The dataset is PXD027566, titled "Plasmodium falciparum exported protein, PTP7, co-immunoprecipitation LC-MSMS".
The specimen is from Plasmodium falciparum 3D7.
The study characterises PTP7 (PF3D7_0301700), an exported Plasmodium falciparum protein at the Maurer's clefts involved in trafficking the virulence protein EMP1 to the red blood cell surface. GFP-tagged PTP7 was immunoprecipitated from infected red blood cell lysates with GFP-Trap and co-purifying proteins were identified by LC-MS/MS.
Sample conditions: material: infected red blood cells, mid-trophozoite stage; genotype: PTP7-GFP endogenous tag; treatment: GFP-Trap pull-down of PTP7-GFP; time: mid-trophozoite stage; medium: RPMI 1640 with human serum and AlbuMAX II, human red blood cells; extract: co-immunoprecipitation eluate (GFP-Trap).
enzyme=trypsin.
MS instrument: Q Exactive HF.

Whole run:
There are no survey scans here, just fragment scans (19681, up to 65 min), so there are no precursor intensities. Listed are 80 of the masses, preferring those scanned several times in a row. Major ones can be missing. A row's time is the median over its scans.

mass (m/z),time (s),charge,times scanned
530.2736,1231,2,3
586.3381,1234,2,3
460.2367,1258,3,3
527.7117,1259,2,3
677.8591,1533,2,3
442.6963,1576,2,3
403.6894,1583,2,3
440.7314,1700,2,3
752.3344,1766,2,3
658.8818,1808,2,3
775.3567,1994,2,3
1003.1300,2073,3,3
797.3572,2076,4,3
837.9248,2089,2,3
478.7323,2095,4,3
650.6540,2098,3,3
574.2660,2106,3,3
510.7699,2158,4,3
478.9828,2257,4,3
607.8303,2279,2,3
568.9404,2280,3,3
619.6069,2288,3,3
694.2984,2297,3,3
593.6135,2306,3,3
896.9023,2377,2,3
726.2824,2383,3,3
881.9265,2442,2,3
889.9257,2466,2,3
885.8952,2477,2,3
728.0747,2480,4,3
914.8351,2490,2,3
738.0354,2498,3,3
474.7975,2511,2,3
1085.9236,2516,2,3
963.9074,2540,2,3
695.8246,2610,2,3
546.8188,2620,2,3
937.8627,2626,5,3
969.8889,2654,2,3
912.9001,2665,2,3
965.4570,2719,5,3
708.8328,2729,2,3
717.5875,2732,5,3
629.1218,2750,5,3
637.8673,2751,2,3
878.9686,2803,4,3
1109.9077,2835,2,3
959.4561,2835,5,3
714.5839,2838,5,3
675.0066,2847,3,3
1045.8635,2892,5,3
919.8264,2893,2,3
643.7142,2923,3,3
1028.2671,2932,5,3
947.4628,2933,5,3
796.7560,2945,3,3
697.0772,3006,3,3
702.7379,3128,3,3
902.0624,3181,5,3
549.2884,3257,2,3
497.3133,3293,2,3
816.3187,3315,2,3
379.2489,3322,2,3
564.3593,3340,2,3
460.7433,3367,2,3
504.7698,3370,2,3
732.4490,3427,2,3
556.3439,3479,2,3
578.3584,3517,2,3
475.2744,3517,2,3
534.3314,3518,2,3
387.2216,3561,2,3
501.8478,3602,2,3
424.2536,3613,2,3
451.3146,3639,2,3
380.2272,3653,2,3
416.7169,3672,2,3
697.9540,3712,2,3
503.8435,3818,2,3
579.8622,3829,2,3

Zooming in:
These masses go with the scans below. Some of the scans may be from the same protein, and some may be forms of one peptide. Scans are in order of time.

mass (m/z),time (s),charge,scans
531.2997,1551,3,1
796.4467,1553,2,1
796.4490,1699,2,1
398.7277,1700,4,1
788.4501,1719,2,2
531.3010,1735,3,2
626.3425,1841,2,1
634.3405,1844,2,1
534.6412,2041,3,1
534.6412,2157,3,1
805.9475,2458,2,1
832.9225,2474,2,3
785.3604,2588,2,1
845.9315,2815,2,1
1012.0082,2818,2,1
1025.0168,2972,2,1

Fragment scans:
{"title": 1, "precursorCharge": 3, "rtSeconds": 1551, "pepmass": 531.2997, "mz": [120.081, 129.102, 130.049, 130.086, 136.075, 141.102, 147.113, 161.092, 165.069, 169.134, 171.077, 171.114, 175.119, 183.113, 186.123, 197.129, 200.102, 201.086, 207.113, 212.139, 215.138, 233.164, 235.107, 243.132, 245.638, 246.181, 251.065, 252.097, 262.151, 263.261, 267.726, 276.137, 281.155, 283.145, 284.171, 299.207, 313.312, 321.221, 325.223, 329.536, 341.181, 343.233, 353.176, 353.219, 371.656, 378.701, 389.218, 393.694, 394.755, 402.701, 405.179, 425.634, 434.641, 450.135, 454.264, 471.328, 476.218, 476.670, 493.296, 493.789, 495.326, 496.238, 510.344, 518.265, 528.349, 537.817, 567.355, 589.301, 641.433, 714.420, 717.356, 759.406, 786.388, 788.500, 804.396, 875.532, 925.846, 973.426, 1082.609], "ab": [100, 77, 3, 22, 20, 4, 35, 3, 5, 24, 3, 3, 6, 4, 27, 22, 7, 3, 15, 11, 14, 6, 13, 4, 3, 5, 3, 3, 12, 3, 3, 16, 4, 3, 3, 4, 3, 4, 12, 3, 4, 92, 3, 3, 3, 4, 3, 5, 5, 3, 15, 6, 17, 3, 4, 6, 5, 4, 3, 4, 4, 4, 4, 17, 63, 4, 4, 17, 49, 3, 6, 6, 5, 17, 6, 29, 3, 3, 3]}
Proposed peptide: M(ox)KEIAQSFLGKPVK
Posterior probability: 99%
What each peak is:
120.08,imm(F)
343.23,y3
129.10,y1-H2O
528.35,y5
641.43,y6
147.11,y1
875.53,y8
186.12,internal-GK
169.13,internal-PV-CO
130.09,y1-NH3
197.13,internal-PV
589.30,b5
788.50,y7
518.27,b4
276.14,b2
207.11,internal-SF-CO
405.18,b3
215.14,internal-EI-CO
235.11,internal-SF
325.22,y3-H2O
212.14,b2-CH4SO
200.10,internal-AQ
471.33,y4
804.40,b7
717.36,b6
786.39,b7-H2O
394.76,y7(2+)
393.69,b7-H2O(2+)
246.18,y2
493.79,y9-NH3(2+)
341.18,b3-CH4SO
454.26,b4-CH4SO
299.21,internal-LGK
243.13,internal-EI
321.22,y6(2+)
537.82,y10(2+)
402.70,b7(2+)
714.42,y13-NH3(2+)
171.11,internal-LG
493.30,y9-H2O(2+)

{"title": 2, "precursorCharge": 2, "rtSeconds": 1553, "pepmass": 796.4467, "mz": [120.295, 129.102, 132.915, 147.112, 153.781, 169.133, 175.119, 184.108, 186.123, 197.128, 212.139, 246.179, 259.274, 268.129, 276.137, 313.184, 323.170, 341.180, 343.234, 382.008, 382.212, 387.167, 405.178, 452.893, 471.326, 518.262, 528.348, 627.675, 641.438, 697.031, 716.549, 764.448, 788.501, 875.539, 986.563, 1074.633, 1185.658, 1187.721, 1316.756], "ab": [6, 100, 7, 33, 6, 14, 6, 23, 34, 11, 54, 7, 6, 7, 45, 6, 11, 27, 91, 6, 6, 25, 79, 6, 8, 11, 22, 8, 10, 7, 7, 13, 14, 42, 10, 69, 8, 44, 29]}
The same neutral mass as scan 1, in a different charge state and at about the same time. Shared peaks include scan 1's y1, y2, y3, y4, y5, y6, y7 and y8.
Proposed peptide: M(ox)KEIAQSFLGKPVK
Posterior probability: 99%
What each peak is:
129.10,y1-H2O
343.23,y3
405.18,b3
1074.63,y10
212.14,b2-CH4SO
276.14,b2
1187.72,y11
875.54,y8
186.12,internal-GK
147.11,y1
1316.76,y12
341.18,b3-CH4SO
387.17,b3-H2O
528.35,y5
169.13,internal-PV-CO
788.50,y7
764.45,precursor-CH4SO(2+)
197.13,internal-PV
518.26,b4
641.44,y6
986.56,y9-NH3
471.33,y4
1185.66,b11-CH4SO
246.18,y2
313.18,internal-IAQ

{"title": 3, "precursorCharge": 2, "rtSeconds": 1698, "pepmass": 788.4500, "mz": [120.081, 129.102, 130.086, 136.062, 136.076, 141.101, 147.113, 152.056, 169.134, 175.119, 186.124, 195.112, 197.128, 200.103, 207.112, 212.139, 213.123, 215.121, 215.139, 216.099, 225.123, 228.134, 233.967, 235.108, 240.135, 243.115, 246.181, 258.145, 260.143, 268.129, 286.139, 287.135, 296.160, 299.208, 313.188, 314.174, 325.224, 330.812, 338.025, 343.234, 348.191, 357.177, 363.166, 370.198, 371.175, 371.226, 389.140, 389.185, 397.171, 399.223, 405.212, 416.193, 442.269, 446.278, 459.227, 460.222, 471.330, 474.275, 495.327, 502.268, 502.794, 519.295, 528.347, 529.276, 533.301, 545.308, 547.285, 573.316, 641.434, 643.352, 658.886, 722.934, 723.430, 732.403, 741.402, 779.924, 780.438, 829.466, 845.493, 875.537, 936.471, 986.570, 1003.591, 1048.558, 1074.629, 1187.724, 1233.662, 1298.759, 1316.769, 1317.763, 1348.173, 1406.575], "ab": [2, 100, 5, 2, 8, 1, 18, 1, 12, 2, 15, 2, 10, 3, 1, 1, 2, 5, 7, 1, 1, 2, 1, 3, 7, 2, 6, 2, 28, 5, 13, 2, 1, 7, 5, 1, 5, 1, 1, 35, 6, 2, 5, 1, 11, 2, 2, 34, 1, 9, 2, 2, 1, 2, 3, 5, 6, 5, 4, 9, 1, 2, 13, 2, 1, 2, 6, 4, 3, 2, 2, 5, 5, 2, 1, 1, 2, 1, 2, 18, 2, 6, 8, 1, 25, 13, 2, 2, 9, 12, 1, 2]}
Compared with scan 1, this peptide measures about 15.99 Da lighter. Shared peaks include that scan's y1, y2, y3, y4, y5, y6 and y8. Moved by the same mass: that scan's b2 to 260.14, b3 to 389.19, b4 to 502.27, b5 to 573.32.
Proposed peptide: MKEIAQSFLGKPVK
Posterior probability: 99%
What each peak is:
129.10,y1-H2O
343.23,y3
389.19,b3
260.14,b2
1074.63,y10
147.11,y1
875.54,y8
186.12,internal-GK
528.35,y5
1187.72,y11
1317.76,y12 iso1
169.13,internal-PV-CO
371.18,b3-H2O
197.13,internal-PV
502.27,b4
1316.77,y12
1003.59,y9
299.21,internal-LGK
240.14,internal-KE-H2O
471.33,y4
348.19,internal-SFL
246.18,y2
986.57,y9-NH3
723.43,y13(2+) iso1
130.09,y1-NH3
474.28,a4
313.19,internal-IAQ
363.17,internal-QSF
722.93,y13(2+)
325.22,y3-H2O
573.32,b5
641.43,y6
235.11,internal-SF
200.10,internal-AQ
459.23,b8-H2O(2+)
371.23,internal-KEI
120.08,imm(F)
446.28,internal-FLGK
1233.66,b11
545.31,a5
405.21,internal-SFLG
658.89,y12(2+)
258.15,internal-KE
243.12,b2-NH3
287.14,internal-AQS
1298.76,y12-H2O
216.10,internal-QS
1048.56,b9
442.27,internal-KEIA
207.11,internal-SF-CO

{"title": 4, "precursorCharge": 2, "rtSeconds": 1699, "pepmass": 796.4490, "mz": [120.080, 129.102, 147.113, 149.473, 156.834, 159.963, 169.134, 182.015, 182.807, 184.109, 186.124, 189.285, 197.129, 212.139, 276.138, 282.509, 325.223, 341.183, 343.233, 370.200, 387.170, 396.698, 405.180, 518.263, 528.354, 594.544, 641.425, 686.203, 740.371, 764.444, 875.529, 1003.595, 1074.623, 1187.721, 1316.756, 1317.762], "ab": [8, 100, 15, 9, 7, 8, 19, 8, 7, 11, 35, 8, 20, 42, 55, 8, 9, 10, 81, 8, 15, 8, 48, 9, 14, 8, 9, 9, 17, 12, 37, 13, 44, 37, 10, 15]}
The same precursor as scan 2, but 2 min later. Shared peaks include that scan's y1, y3, y5, y6, y8, y10, y11 and y12.
Proposed peptide: M(ox)KEIAQSFLGKPVK
Posterior probability: 99%
What each peak is:
129.10,y1-H2O
343.23,y3
276.14,b2
405.18,b3
1074.62,y10
212.14,b2-CH4SO
1187.72,y11
875.53,y8
186.12,internal-GK
197.13,internal-PV
169.13,internal-PV-CO
147.11,y1
387.17,b3-H2O
1317.76,y12 iso1
528.35,y5
1003.60,y9
764.44,precursor-CH4SO(2+)
1316.76,y12
341.18,b3-CH4SO
641.43,y6
518.26,b4
325.22,y3-H2O
120.08,imm(F)

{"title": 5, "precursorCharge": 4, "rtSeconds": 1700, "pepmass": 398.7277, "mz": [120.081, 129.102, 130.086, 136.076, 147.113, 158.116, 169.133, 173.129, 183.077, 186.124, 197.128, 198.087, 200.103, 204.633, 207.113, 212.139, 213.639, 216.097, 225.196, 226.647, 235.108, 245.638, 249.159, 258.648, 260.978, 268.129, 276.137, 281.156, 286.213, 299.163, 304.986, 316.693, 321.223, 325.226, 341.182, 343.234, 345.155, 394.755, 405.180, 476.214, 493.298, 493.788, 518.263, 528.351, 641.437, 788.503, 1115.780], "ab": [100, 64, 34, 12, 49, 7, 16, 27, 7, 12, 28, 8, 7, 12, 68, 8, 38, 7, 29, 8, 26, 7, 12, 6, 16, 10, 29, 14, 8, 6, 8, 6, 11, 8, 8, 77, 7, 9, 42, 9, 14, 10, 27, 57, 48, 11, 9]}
Same neutral mass as scan 4, in a different charge state and at about the same time. Shared peaks include scan 4's b2, b3, b4, y1, y3, y5 and y6.
Proposed peptide: M(ox)KEIAQSFLGKPVK
Posterior probability: 99%
What each peak is:
120.08,imm(F)
343.23,y3
207.11,internal-SF-CO
129.10,y1-H2O
528.35,y5
147.11,y1
641.44,y6
405.18,b3
130.09,y1-NH3
276.14,b2
197.13,internal-PV
518.26,b4
235.11,internal-SF
169.13,internal-PV-CO
493.30,y9-H2O(2+)
186.12,internal-GK
788.50,y7
321.22,y6(2+)
493.79,y9-NH3(2+)
394.76,y7(2+)
325.23,y3-H2O
341.18,b3-CH4SO
198.09,internal-QS-H2O
212.14,b2-CH4SO
200.10,internal-AQ
216.10,internal-QS

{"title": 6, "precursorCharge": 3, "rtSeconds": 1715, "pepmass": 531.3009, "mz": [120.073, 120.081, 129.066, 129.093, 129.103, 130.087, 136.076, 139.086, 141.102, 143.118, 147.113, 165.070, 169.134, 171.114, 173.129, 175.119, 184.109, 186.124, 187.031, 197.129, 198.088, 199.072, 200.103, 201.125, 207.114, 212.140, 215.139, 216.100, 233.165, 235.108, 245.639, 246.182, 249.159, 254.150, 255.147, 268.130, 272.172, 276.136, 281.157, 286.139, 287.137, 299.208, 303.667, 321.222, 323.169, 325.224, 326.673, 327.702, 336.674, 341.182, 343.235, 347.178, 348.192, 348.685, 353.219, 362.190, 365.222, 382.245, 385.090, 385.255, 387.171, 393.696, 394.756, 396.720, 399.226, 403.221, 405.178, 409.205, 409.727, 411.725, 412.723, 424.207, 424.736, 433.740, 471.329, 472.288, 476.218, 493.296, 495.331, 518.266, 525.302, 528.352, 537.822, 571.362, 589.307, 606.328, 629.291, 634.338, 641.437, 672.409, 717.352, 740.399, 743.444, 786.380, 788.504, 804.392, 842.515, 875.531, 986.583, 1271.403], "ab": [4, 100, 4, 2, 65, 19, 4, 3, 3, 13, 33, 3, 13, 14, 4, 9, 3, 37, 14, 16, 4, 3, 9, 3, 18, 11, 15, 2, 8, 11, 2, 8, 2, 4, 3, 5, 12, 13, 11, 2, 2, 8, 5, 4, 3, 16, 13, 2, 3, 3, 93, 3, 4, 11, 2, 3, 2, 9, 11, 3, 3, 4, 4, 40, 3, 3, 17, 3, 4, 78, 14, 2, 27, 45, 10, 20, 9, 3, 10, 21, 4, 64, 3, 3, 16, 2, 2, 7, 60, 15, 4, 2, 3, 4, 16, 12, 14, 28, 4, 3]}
The same neutral mass as scan 5, in a different charge state and at about the same time. Recurring here: that scan's b4, y1, y3, y5, y6, y6(2+), y7 and y7(2+).
Proposed peptide: M(ox)KEIAQSFLGKPVK
Posterior probability: 99%
What each peak is:
120.08,imm(F)
343.24,y3
129.10,y1-H2O
528.35,y5
641.44,y6
186.12,internal-GK
147.11,y1
875.53,y8
518.27,b4
130.09,y1-NH3
207.11,internal-SF-CO
405.18,b3
589.31,b5
788.50,y7
197.13,internal-PV
325.22,y3-H2O
171.11,internal-LG
276.14,b2
169.13,internal-PV-CO
143.12,internal-LG-CO
804.39,b7
235.11,internal-SF
212.14,b2-CH4SO
471.33,y4
200.10,internal-AQ
382.25,internal-GKPV
246.18,y2
299.21,internal-LGK
321.22,y6(2+)
393.70,b7-H2O(2+)
786.38,b7-H2O
394.76,y7(2+)
525.30,precursor-H2O(3+)
348.19,internal-SFL
198.09,internal-QS-H2O
387.17,b3-H2O
537.82,y10(2+)
341.18,b3-CH4SO
493.30,y9-H2O(2+)
740.40,b7-CH4SO
216.10,internal-QS
287.14,internal-AQS

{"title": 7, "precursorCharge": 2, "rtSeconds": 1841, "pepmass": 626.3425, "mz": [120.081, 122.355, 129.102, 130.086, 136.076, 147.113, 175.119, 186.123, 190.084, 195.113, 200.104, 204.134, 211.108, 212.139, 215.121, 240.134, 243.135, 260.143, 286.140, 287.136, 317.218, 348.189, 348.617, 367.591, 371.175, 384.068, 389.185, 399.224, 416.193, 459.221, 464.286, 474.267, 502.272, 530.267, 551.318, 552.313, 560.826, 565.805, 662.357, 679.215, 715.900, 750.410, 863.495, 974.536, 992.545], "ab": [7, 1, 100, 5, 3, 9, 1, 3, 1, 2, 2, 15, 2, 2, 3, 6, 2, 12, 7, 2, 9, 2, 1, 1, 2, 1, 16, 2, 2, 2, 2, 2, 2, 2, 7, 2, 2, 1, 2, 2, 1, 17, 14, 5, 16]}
Relative to scan 3, this peptide measures about 324.22 Da lighter. Recurring here: scan 3's b2, b3, b4 and y1. Moved by the same mass: that scan's y5 to 204.13 (y2 here), y6 to 317.22 (y3 here), y8 to 551.32 (y5 here), y10 to 750.41 (y7 here), y11 to 863.50 (y8 here).
Proposed peptide: MKEIAQSFLGK
Posterior probability: 99%
What each peak is:
129.10,y1-H2O
750.41,y7
992.55,y9
389.19,b3
204.13,y2
863.50,y8
260.14,b2
317.22,y3
147.11,y1
551.32,y5
120.08,imm(F)
130.09,y1-NH3
974.54,y9-H2O
186.12,y2-H2O
662.36,y6-NH3
560.83,y10(2+)
464.29,y4
243.14,internal-EI
371.18,b3-H2O
200.10,internal-AQ
502.27,b4
552.31,y10-NH3(2+)
348.19,internal-SFL
287.14,internal-AQS

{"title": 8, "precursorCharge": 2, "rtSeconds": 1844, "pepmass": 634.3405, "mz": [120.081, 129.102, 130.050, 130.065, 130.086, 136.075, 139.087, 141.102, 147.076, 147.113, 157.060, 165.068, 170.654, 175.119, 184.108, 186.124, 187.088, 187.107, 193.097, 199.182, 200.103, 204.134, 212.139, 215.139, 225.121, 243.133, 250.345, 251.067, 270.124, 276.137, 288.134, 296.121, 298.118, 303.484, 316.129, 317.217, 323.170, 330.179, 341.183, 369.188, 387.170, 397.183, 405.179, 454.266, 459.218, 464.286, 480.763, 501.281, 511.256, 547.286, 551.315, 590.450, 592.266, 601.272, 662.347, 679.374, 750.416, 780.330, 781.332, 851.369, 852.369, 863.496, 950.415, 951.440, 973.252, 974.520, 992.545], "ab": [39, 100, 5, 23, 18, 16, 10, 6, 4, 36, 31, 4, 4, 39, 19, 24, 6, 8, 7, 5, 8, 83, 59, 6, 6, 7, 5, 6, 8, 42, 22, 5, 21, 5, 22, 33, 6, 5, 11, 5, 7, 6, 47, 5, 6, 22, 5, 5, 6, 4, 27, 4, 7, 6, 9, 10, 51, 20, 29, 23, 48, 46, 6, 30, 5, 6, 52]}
Compared with scan 7, the neutral mass is about 16.00 Da heavier. Recurring here: scan 7's y1, y2, y3, y4, y5, y7, y8 and y9. Shifted by that mass: that scan's b2 to 276.14, b3 to 405.18.
Proposed peptide: M(ox)KEIAQSFLGK
Posterior probability: 99%
What each peak is:
129.10,y1-H2O
204.13,y2
212.14,b2-CH4SO
992.55,y9
750.42,y7
405.18,b3
863.50,y8
276.14,b2
120.08,imm(F)
147.11,y1
317.22,y3
551.32,y5
186.12,y2-H2O
464.29,y4
130.09,y1-NH3
341.18,b3-CH4SO
679.37,y6
662.35,y6-NH3
200.10,internal-AQ
187.11,y2-NH3
387.17,b3-H2O
243.13,internal-EI
225.12,internal-EI-H2O
974.52,y9-H2O
215.14,internal-EI-CO
454.27,b4-CH4SO

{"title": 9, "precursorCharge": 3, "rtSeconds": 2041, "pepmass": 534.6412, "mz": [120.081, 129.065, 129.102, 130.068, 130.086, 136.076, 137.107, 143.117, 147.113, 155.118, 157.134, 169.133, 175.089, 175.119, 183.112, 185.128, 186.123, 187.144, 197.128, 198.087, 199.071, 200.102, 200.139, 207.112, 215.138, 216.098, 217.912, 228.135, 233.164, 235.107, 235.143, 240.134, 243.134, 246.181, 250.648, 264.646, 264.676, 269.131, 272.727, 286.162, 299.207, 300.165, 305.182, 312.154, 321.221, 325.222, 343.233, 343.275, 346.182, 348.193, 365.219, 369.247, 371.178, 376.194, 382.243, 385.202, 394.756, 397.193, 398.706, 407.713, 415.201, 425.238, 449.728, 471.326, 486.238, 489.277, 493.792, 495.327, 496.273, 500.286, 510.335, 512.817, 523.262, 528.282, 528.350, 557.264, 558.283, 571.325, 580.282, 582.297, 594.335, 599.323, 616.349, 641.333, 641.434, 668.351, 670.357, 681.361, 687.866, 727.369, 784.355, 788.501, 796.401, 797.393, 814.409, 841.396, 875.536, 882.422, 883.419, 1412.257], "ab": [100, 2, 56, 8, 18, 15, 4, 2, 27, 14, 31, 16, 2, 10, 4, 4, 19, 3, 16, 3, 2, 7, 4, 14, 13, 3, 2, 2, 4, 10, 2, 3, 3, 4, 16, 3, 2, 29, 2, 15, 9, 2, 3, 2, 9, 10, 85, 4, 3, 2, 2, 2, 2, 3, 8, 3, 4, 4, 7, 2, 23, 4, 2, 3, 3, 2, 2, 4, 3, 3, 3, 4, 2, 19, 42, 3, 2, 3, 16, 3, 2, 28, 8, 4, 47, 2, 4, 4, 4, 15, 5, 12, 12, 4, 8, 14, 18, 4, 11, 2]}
Relative to scan 3, this peptide measures about 26.02 Da heavier. The peaks in common include scan 3's y1, y2, y3, y4, y5, y6 and y8. Shifted by that mass: that scan's b2 to 286.16, b3 to 415.20, b4 to 528.28, b5 to 599.32.
Proposed peptide: (+26)-MKEIAQSFLGKPVK
Posterior probability: 85%
What each peak is:
120.08,imm(F)
343.23,y3
129.10,y1-H2O
641.43,y6
528.35,y5
157.13,internal-IA-CO
269.13,b2-NH3
599.32,b5
147.11,y1
415.20,b3
186.12,internal-GK
528.28,b4
130.09,y1-NH3
875.54,y8
169.13,internal-PV-CO
197.13,internal-PV
286.16,b2
207.11,internal-SF-CO
215.14,internal-EI-CO
796.40,b7-H2O
788.50,y7
235.11,internal-SF
325.22,y3-H2O
299.21,internal-LGK
321.22,y6(2+)
814.41,b7
382.24,internal-GKPV
130.07,a1
398.71,b7-H2O(2+)
200.10,internal-AQ
185.13,internal-IA
246.18,y2
670.36,b12-NH3(2+)
797.39,b7-NH3
397.19,b3-H2O
394.76,y7(2+)
582.30,b5-NH3
471.33,y4
243.13,internal-EI
500.29,a4
264.65,b4(2+)
571.33,a5
216.10,internal-QS
198.09,internal-QS-H2O
348.19,internal-SFL
493.79,y9-NH3(2+)
264.68,y5(2+)
300.17,b5(2+)
407.71,b7(2+)

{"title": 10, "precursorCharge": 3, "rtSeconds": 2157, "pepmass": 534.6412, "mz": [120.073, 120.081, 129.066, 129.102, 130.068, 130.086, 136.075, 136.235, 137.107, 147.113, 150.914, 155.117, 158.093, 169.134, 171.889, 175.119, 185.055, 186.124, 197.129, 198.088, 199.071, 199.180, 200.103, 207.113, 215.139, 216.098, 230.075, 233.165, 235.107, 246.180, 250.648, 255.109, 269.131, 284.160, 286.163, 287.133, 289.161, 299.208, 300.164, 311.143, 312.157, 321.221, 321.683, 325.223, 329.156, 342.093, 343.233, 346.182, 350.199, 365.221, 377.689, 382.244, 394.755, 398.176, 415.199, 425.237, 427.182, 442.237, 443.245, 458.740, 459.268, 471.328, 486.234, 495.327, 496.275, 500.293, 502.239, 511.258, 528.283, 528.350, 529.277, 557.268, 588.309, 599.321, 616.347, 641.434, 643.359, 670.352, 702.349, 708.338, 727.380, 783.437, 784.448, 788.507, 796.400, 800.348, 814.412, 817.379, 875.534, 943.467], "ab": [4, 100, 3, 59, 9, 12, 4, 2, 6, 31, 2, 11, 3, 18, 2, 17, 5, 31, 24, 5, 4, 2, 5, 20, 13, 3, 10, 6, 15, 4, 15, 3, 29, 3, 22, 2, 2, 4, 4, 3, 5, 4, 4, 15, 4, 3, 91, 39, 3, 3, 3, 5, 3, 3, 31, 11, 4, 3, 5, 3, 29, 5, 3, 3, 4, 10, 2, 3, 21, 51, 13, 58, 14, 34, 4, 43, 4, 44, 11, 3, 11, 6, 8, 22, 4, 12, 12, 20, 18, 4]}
Same precursor as scan 9, but 2 min later. Recurring here: that scan's y3, y4, y5, y6, y6(2+), y7, y7(2+) and y8.
Proposed peptide: (+26)-MKEIAQSFLGKPVK
Posterior probability: 85%
What each peak is:
120.08,imm(F)
343.23,y3
129.10,y1-H2O
528.35,y5
670.35,b12-NH3(2+)
641.43,y6
599.32,b5
147.11,y1
415.20,b3
186.12,internal-GK
269.13,b2-NH3
197.13,internal-PV
788.51,y7
528.28,b4
207.11,internal-SF-CO
875.53,y8
169.13,internal-PV-CO
235.11,internal-SF
325.22,y3-H2O
529.28,b9-NH3(2+)
130.09,y1-NH3
814.41,b7
727.38,b6
500.29,a4
130.07,a1
382.24,internal-GKPV
198.09,internal-QS-H2O
471.33,y4
200.10,internal-AQ
299.21,internal-LGK
796.40,b7-H2O
246.18,y2
321.22,y6(2+)
300.16,b5(2+)
943.47,b8-H2O
511.26,b4-NH3
394.76,y7(2+)
216.10,internal-QS
398.18,b3-NH3
287.13,internal-AQS

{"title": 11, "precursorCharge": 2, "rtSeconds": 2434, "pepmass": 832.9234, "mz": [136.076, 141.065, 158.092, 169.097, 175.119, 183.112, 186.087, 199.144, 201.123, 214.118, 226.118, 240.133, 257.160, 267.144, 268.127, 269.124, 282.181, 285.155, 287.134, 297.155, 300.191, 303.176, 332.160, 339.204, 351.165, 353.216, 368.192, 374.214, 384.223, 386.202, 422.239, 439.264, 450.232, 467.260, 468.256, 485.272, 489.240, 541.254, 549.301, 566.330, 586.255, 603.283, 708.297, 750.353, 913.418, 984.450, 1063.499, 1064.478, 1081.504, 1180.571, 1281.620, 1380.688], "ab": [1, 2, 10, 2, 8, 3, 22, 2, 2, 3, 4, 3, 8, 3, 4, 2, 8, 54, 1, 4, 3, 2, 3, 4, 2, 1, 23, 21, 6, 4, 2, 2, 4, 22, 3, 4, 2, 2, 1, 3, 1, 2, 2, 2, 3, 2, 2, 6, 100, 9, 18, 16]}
Proposed peptide: NAVVTVPAYFNDAQR
Posterior probability: 99%
What each peak is:
1081.50,y9
285.16,b3
186.09,b2
467.26,b5-H2O
374.21,y3
1281.62,y11
1380.69,y12
158.09,a2
1180.57,y10
257.16,a3
282.18,internal-VVT-H2O
175.12,y1
384.22,b4
1064.48,y9-NH3
485.27,b5
268.13,b3-NH3
267.14,b3-H2O
566.33,b6-H2O
913.42,y7
183.11,internal-VT-H2O
332.16,internal-PAY
300.19,internal-VVT
984.45,y8
541.25,y9(2+)
169.10,internal-PA
708.30,internal-PAYFND
750.35,y6
603.28,y5
489.24,y4
199.14,internal-VV
1063.50,y9-H2O
201.12,internal-VT
303.18,y2
136.08,imm(Y)
586.26,y5-NH3

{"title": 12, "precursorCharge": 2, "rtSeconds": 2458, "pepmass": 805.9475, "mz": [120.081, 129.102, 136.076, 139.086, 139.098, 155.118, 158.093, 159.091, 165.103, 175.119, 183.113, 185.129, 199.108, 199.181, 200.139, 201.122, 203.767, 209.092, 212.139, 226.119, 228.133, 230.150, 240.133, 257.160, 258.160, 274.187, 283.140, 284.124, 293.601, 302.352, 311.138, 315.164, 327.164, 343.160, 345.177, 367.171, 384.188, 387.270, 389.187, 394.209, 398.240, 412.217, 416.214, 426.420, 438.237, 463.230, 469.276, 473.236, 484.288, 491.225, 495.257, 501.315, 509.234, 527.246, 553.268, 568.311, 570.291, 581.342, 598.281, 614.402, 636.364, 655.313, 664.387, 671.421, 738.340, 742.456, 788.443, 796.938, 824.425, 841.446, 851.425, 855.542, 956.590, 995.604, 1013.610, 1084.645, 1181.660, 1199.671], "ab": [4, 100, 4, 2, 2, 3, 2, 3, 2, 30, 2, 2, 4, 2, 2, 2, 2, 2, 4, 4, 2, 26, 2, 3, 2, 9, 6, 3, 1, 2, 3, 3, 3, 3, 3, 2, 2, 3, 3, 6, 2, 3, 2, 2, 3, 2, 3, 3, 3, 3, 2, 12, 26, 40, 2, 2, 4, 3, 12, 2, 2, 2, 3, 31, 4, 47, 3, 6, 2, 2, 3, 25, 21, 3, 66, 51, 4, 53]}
Proposed peptide: (pyro)-QATKDAGTIAGLNIVR
Posterior probability: 99%
What each peak is:
1013.61,y10
1199.67,y12
1084.65,y11
742.46,y7
527.25,b5
671.42,y6
175.12,y1
509.23,b5-H2O
230.15,internal-TK
855.54,y8
956.59,y9
501.32,y4
598.28,b6
274.19,y2
394.21,b4-H2O
796.94,precursor-H2O(2+)
738.34,b8-H2O
212.14,internal-TK-H2O
1181.66,y12-H2O
570.29,a6
387.27,y3
995.60,y10-H2O
315.16,internal-KDA
851.43,b9-H2O
345.18,internal-TKD
257.16,y2-NH3
664.39,y13(2+)
484.29,y4-NH3
412.22,b4
284.12,b3
327.16,internal-TKD-H2O
655.31,b7
158.09,y1-NH3
228.13,internal-LN
398.24,internal-GLNI
416.21,internal-ATKD
614.40,y5
185.13,internal-IA
200.14,internal-LN-CO

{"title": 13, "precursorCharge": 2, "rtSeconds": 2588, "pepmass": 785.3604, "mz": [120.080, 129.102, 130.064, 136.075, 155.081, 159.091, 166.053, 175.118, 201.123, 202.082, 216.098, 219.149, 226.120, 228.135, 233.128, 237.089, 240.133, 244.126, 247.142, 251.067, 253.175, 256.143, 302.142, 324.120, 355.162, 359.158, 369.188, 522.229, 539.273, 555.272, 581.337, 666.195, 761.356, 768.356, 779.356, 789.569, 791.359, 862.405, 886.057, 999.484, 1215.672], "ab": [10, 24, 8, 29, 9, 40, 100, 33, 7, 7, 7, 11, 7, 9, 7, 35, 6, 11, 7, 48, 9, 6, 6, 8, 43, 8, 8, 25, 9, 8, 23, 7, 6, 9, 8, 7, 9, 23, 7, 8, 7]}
Proposed peptide: DKDTTFAPEQISAM(ox)
Posterior probability: 99%
What each peak is:
166.05,y1
355.16,internal-PEQ
237.09,y2
862.41,y8
244.13,b2
120.08,imm(F)
791.36,y7
324.12,y3
359.16,b3
555.27,internal-PEQIS
779.36,b7
226.12,b2-H2O
761.36,b7-H2O

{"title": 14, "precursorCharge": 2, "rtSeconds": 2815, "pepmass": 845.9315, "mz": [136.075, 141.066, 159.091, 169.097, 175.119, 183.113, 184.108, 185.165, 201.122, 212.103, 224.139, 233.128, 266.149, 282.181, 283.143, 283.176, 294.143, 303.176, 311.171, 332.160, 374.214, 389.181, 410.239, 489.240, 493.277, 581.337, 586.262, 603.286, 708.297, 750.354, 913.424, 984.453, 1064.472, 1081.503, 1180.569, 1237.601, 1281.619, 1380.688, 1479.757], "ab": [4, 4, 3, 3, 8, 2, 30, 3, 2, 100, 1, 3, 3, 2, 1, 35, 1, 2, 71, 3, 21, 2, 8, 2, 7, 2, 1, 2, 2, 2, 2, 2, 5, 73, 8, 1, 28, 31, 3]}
Relative to scan 11, this peptide measures about 26.02 Da heavier. The peaks in common include that scan's y4, y5, y6, y8, y9, y10, y11 and y12. Shifted by that mass: scan 11's b2 to 212.10, b3 to 311.17, b4 to 410.24.
Proposed peptide: (+26)-NAVVTVPAYFNDAQR
Posterior probability: 85%
What each peak is:
212.10,b2
1081.50,y9
311.17,b3
283.18,a3
1380.69,y12
184.11,a2
1281.62,y11
374.21,y3
175.12,y1
1180.57,y10
410.24,b4
493.28,b5-H2O
1064.47,y9-NH3
136.08,imm(Y)
141.07,b1
332.16,internal-PAY
1479.76,y13
169.10,internal-PA
750.35,y6
603.29,y5
984.45,y8
708.30,internal-PAYFND
303.18,y2
183.11,internal-VT-H2O
489.24,y4
201.12,internal-VT
294.14,b3-NH3
586.26,y5-NH3

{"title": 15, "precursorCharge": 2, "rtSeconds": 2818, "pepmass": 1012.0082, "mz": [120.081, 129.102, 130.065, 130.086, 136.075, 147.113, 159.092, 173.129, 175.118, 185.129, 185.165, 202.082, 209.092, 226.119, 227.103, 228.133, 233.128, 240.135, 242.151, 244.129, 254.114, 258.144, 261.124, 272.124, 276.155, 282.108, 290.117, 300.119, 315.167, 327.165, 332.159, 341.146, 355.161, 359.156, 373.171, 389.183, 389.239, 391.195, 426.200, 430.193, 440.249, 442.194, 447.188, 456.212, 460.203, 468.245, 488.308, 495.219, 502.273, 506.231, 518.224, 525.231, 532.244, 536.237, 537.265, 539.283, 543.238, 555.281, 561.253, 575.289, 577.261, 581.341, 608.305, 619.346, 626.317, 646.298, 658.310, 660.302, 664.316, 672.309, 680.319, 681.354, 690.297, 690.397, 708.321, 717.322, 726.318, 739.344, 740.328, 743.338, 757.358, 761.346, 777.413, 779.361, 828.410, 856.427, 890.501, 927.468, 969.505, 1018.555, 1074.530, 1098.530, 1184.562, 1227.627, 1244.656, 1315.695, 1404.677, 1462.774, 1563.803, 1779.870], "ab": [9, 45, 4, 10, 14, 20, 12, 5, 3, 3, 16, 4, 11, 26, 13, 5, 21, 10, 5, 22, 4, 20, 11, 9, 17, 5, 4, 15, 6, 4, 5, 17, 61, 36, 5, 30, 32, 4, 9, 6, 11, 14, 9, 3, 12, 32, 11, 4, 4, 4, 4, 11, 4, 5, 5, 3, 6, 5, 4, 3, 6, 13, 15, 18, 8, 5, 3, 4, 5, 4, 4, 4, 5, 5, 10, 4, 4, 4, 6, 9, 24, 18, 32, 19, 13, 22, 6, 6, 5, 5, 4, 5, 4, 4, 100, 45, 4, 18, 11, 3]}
Relative to scan 13, the neutral mass is about 453.30 Da heavier. Shared peaks include scan 13's b2, b3 and b7. Shifted by that mass: scan 13's y1 to 619.35 (y5 here), y3 to 777.41 (y7 here), y7 to 1244.66 (y11 here), y8 to 1315.70 (y12 here).
Proposed peptide: DKDTTFAPEQISAMVLEK
Posterior probability: 99%
What each peak is:
1244.66,y11
355.16,internal-PEQ
1315.70,y12
129.10,y1-H2O
359.16,b3
468.25,internal-PEQI
389.24,y3
777.41,y7
389.18,internal-SAMV
226.12,b2-H2O
244.13,b2
147.11,y1
258.14,y2-H2O
779.36,b7
1462.77,y13
619.35,y5
761.35,b7-H2O
341.15,b3-H2O
276.16,y2
442.19,b4-H2O
227.10,b2-NH3
460.20,b4
1563.80,y14
488.31,y4
130.09,y1-NH3
708.32,b6
120.08,imm(F)
426.20,internal-APEQ
626.32,internal-PEQISA
543.24,b5-H2O
890.50,y8
1018.56,y9
242.15,internal-QI
555.28,internal-PEQIS
561.25,b5
290.12,internal-SAM
1227.63,y11-NH3
1404.68,b13
658.31,b12-H2O(2+)
1779.87,y16

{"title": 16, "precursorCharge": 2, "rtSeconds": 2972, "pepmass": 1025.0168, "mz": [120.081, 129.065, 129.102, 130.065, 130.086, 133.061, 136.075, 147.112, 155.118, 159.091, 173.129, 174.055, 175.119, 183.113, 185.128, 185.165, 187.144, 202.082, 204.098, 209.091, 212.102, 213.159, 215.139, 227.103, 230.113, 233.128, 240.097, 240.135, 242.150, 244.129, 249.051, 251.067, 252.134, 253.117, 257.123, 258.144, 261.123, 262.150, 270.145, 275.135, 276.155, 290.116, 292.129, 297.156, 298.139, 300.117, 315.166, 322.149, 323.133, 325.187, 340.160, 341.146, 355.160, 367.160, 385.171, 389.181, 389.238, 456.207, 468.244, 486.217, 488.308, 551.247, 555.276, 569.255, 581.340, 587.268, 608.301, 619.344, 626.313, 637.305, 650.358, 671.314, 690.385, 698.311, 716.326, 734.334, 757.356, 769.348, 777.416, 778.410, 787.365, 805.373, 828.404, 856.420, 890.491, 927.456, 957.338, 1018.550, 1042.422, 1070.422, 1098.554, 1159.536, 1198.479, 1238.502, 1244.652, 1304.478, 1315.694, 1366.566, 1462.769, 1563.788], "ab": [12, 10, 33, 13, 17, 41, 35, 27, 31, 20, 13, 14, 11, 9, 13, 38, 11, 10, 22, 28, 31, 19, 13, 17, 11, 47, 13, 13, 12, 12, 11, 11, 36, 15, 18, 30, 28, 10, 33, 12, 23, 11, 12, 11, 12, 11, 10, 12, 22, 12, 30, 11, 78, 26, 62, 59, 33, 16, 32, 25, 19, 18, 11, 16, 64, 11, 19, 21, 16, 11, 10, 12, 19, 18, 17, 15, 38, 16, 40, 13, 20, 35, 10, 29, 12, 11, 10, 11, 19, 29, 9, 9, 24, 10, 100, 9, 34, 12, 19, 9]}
Against scan 15, the neutral mass is about 26.02 Da heavier. The peaks in common include that scan's y5, y7, y8, y9, y11, y12, y13 and y14. Shifted by that mass: scan 15's b2 to 270.15, b3 to 385.17, b4 to 486.22, b5 to 587.27, b6 to 734.33.
Proposed peptide: (+26)-DKDTTFAPEQISAMVLEK
Posterior probability: 85%
What each peak is:
1244.65,y11
355.16,internal-PEQ
385.17,b3
777.42,y7
252.13,b2-H2O
805.37,b7
1315.69,y12
389.24,y3
270.15,b2
129.10,y1-H2O
468.24,internal-PEQI
258.14,y2-H2O
147.11,y1
367.16,b3-H2O
486.22,b4
276.16,y2
619.34,y5
787.37,b7-H2O
1462.77,y13
690.39,y6
488.31,y4
130.09,y1-NH3
716.33,b6-H2O
626.31,internal-PEQISA
569.26,b5-H2O
734.33,b6
253.12,b2-NH3
298.14,internal-APE
120.08,imm(F)
671.31,b12-H2O(2+)
242.15,a2
890.49,y8
1018.55,y9
290.12,internal-SAM
587.27,b5
555.28,internal-PEQIS
1159.54,b10
1563.79,y14

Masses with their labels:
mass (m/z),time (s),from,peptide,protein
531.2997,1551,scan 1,M(ox)KEIAQSFLGKPVK,Endoplasmic reticulum chaperone BIP (Q8I2X4)
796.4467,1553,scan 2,M(ox)KEIAQSFLGKPVK,Endoplasmic reticulum chaperone BIP (Q8I2X4)
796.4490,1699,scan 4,M(ox)KEIAQSFLGKPVK,Endoplasmic reticulum chaperone BIP (Q8I2X4)
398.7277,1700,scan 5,M(ox)KEIAQSFLGKPVK,Endoplasmic reticulum chaperone BIP (Q8I2X4)
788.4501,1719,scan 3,MKEIAQSFLGKPVK,Endoplasmic reticulum chaperone BIP (Q8I2X4)
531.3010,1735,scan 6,M(ox)KEIAQSFLGKPVK,Endoplasmic reticulum chaperone BIP (Q8I2X4)
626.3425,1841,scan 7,MKEIAQSFLGK,Endoplasmic reticulum chaperone BIP (Q8I2X4)
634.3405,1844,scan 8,M(ox)KEIAQSFLGK,Endoplasmic reticulum chaperone BIP (Q8I2X4)
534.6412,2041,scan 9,(+26)-MKEIAQSFLGKPVK,Endoplasmic reticulum chaperone BIP (Q8I2X4)
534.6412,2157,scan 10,(+26)-MKEIAQSFLGKPVK,Endoplasmic reticulum chaperone BIP (Q8I2X4)
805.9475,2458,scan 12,(pyro)-QATKDAGTIAGLNIVR,Endoplasmic reticulum chaperone BIP (Q8I2X4)
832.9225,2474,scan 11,NAVVTVPAYFNDAQR,Endoplasmic reticulum chaperone BIP (Q8I2X4)
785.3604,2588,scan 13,DKDTTFAPEQISAM(ox),Endoplasmic reticulum chaperone BIP (Q8I2X4)
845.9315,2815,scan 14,(+26)-NAVVTVPAYFNDAQR,Endoplasmic reticulum chaperone BIP (Q8I2X4)
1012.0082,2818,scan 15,DKDTTFAPEQISAMVLEK,Endoplasmic reticulum chaperone BIP (Q8I2X4)
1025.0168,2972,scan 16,(+26)-DKDTTFAPEQISAMVLEK,Endoplasmic reticulum chaperone BIP (Q8I2X4)

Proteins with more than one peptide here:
- Scans 1, 2, 3, 4, 5, 6, 7, 8, 9, 10, 11, 12, 13, 14, 15 and 16: 6 peptides of Endoplasmic reticulum chaperone BIP (PF3D7_0917900, Q8I2X4). These scans cover residues 133-195 of its 652 residues.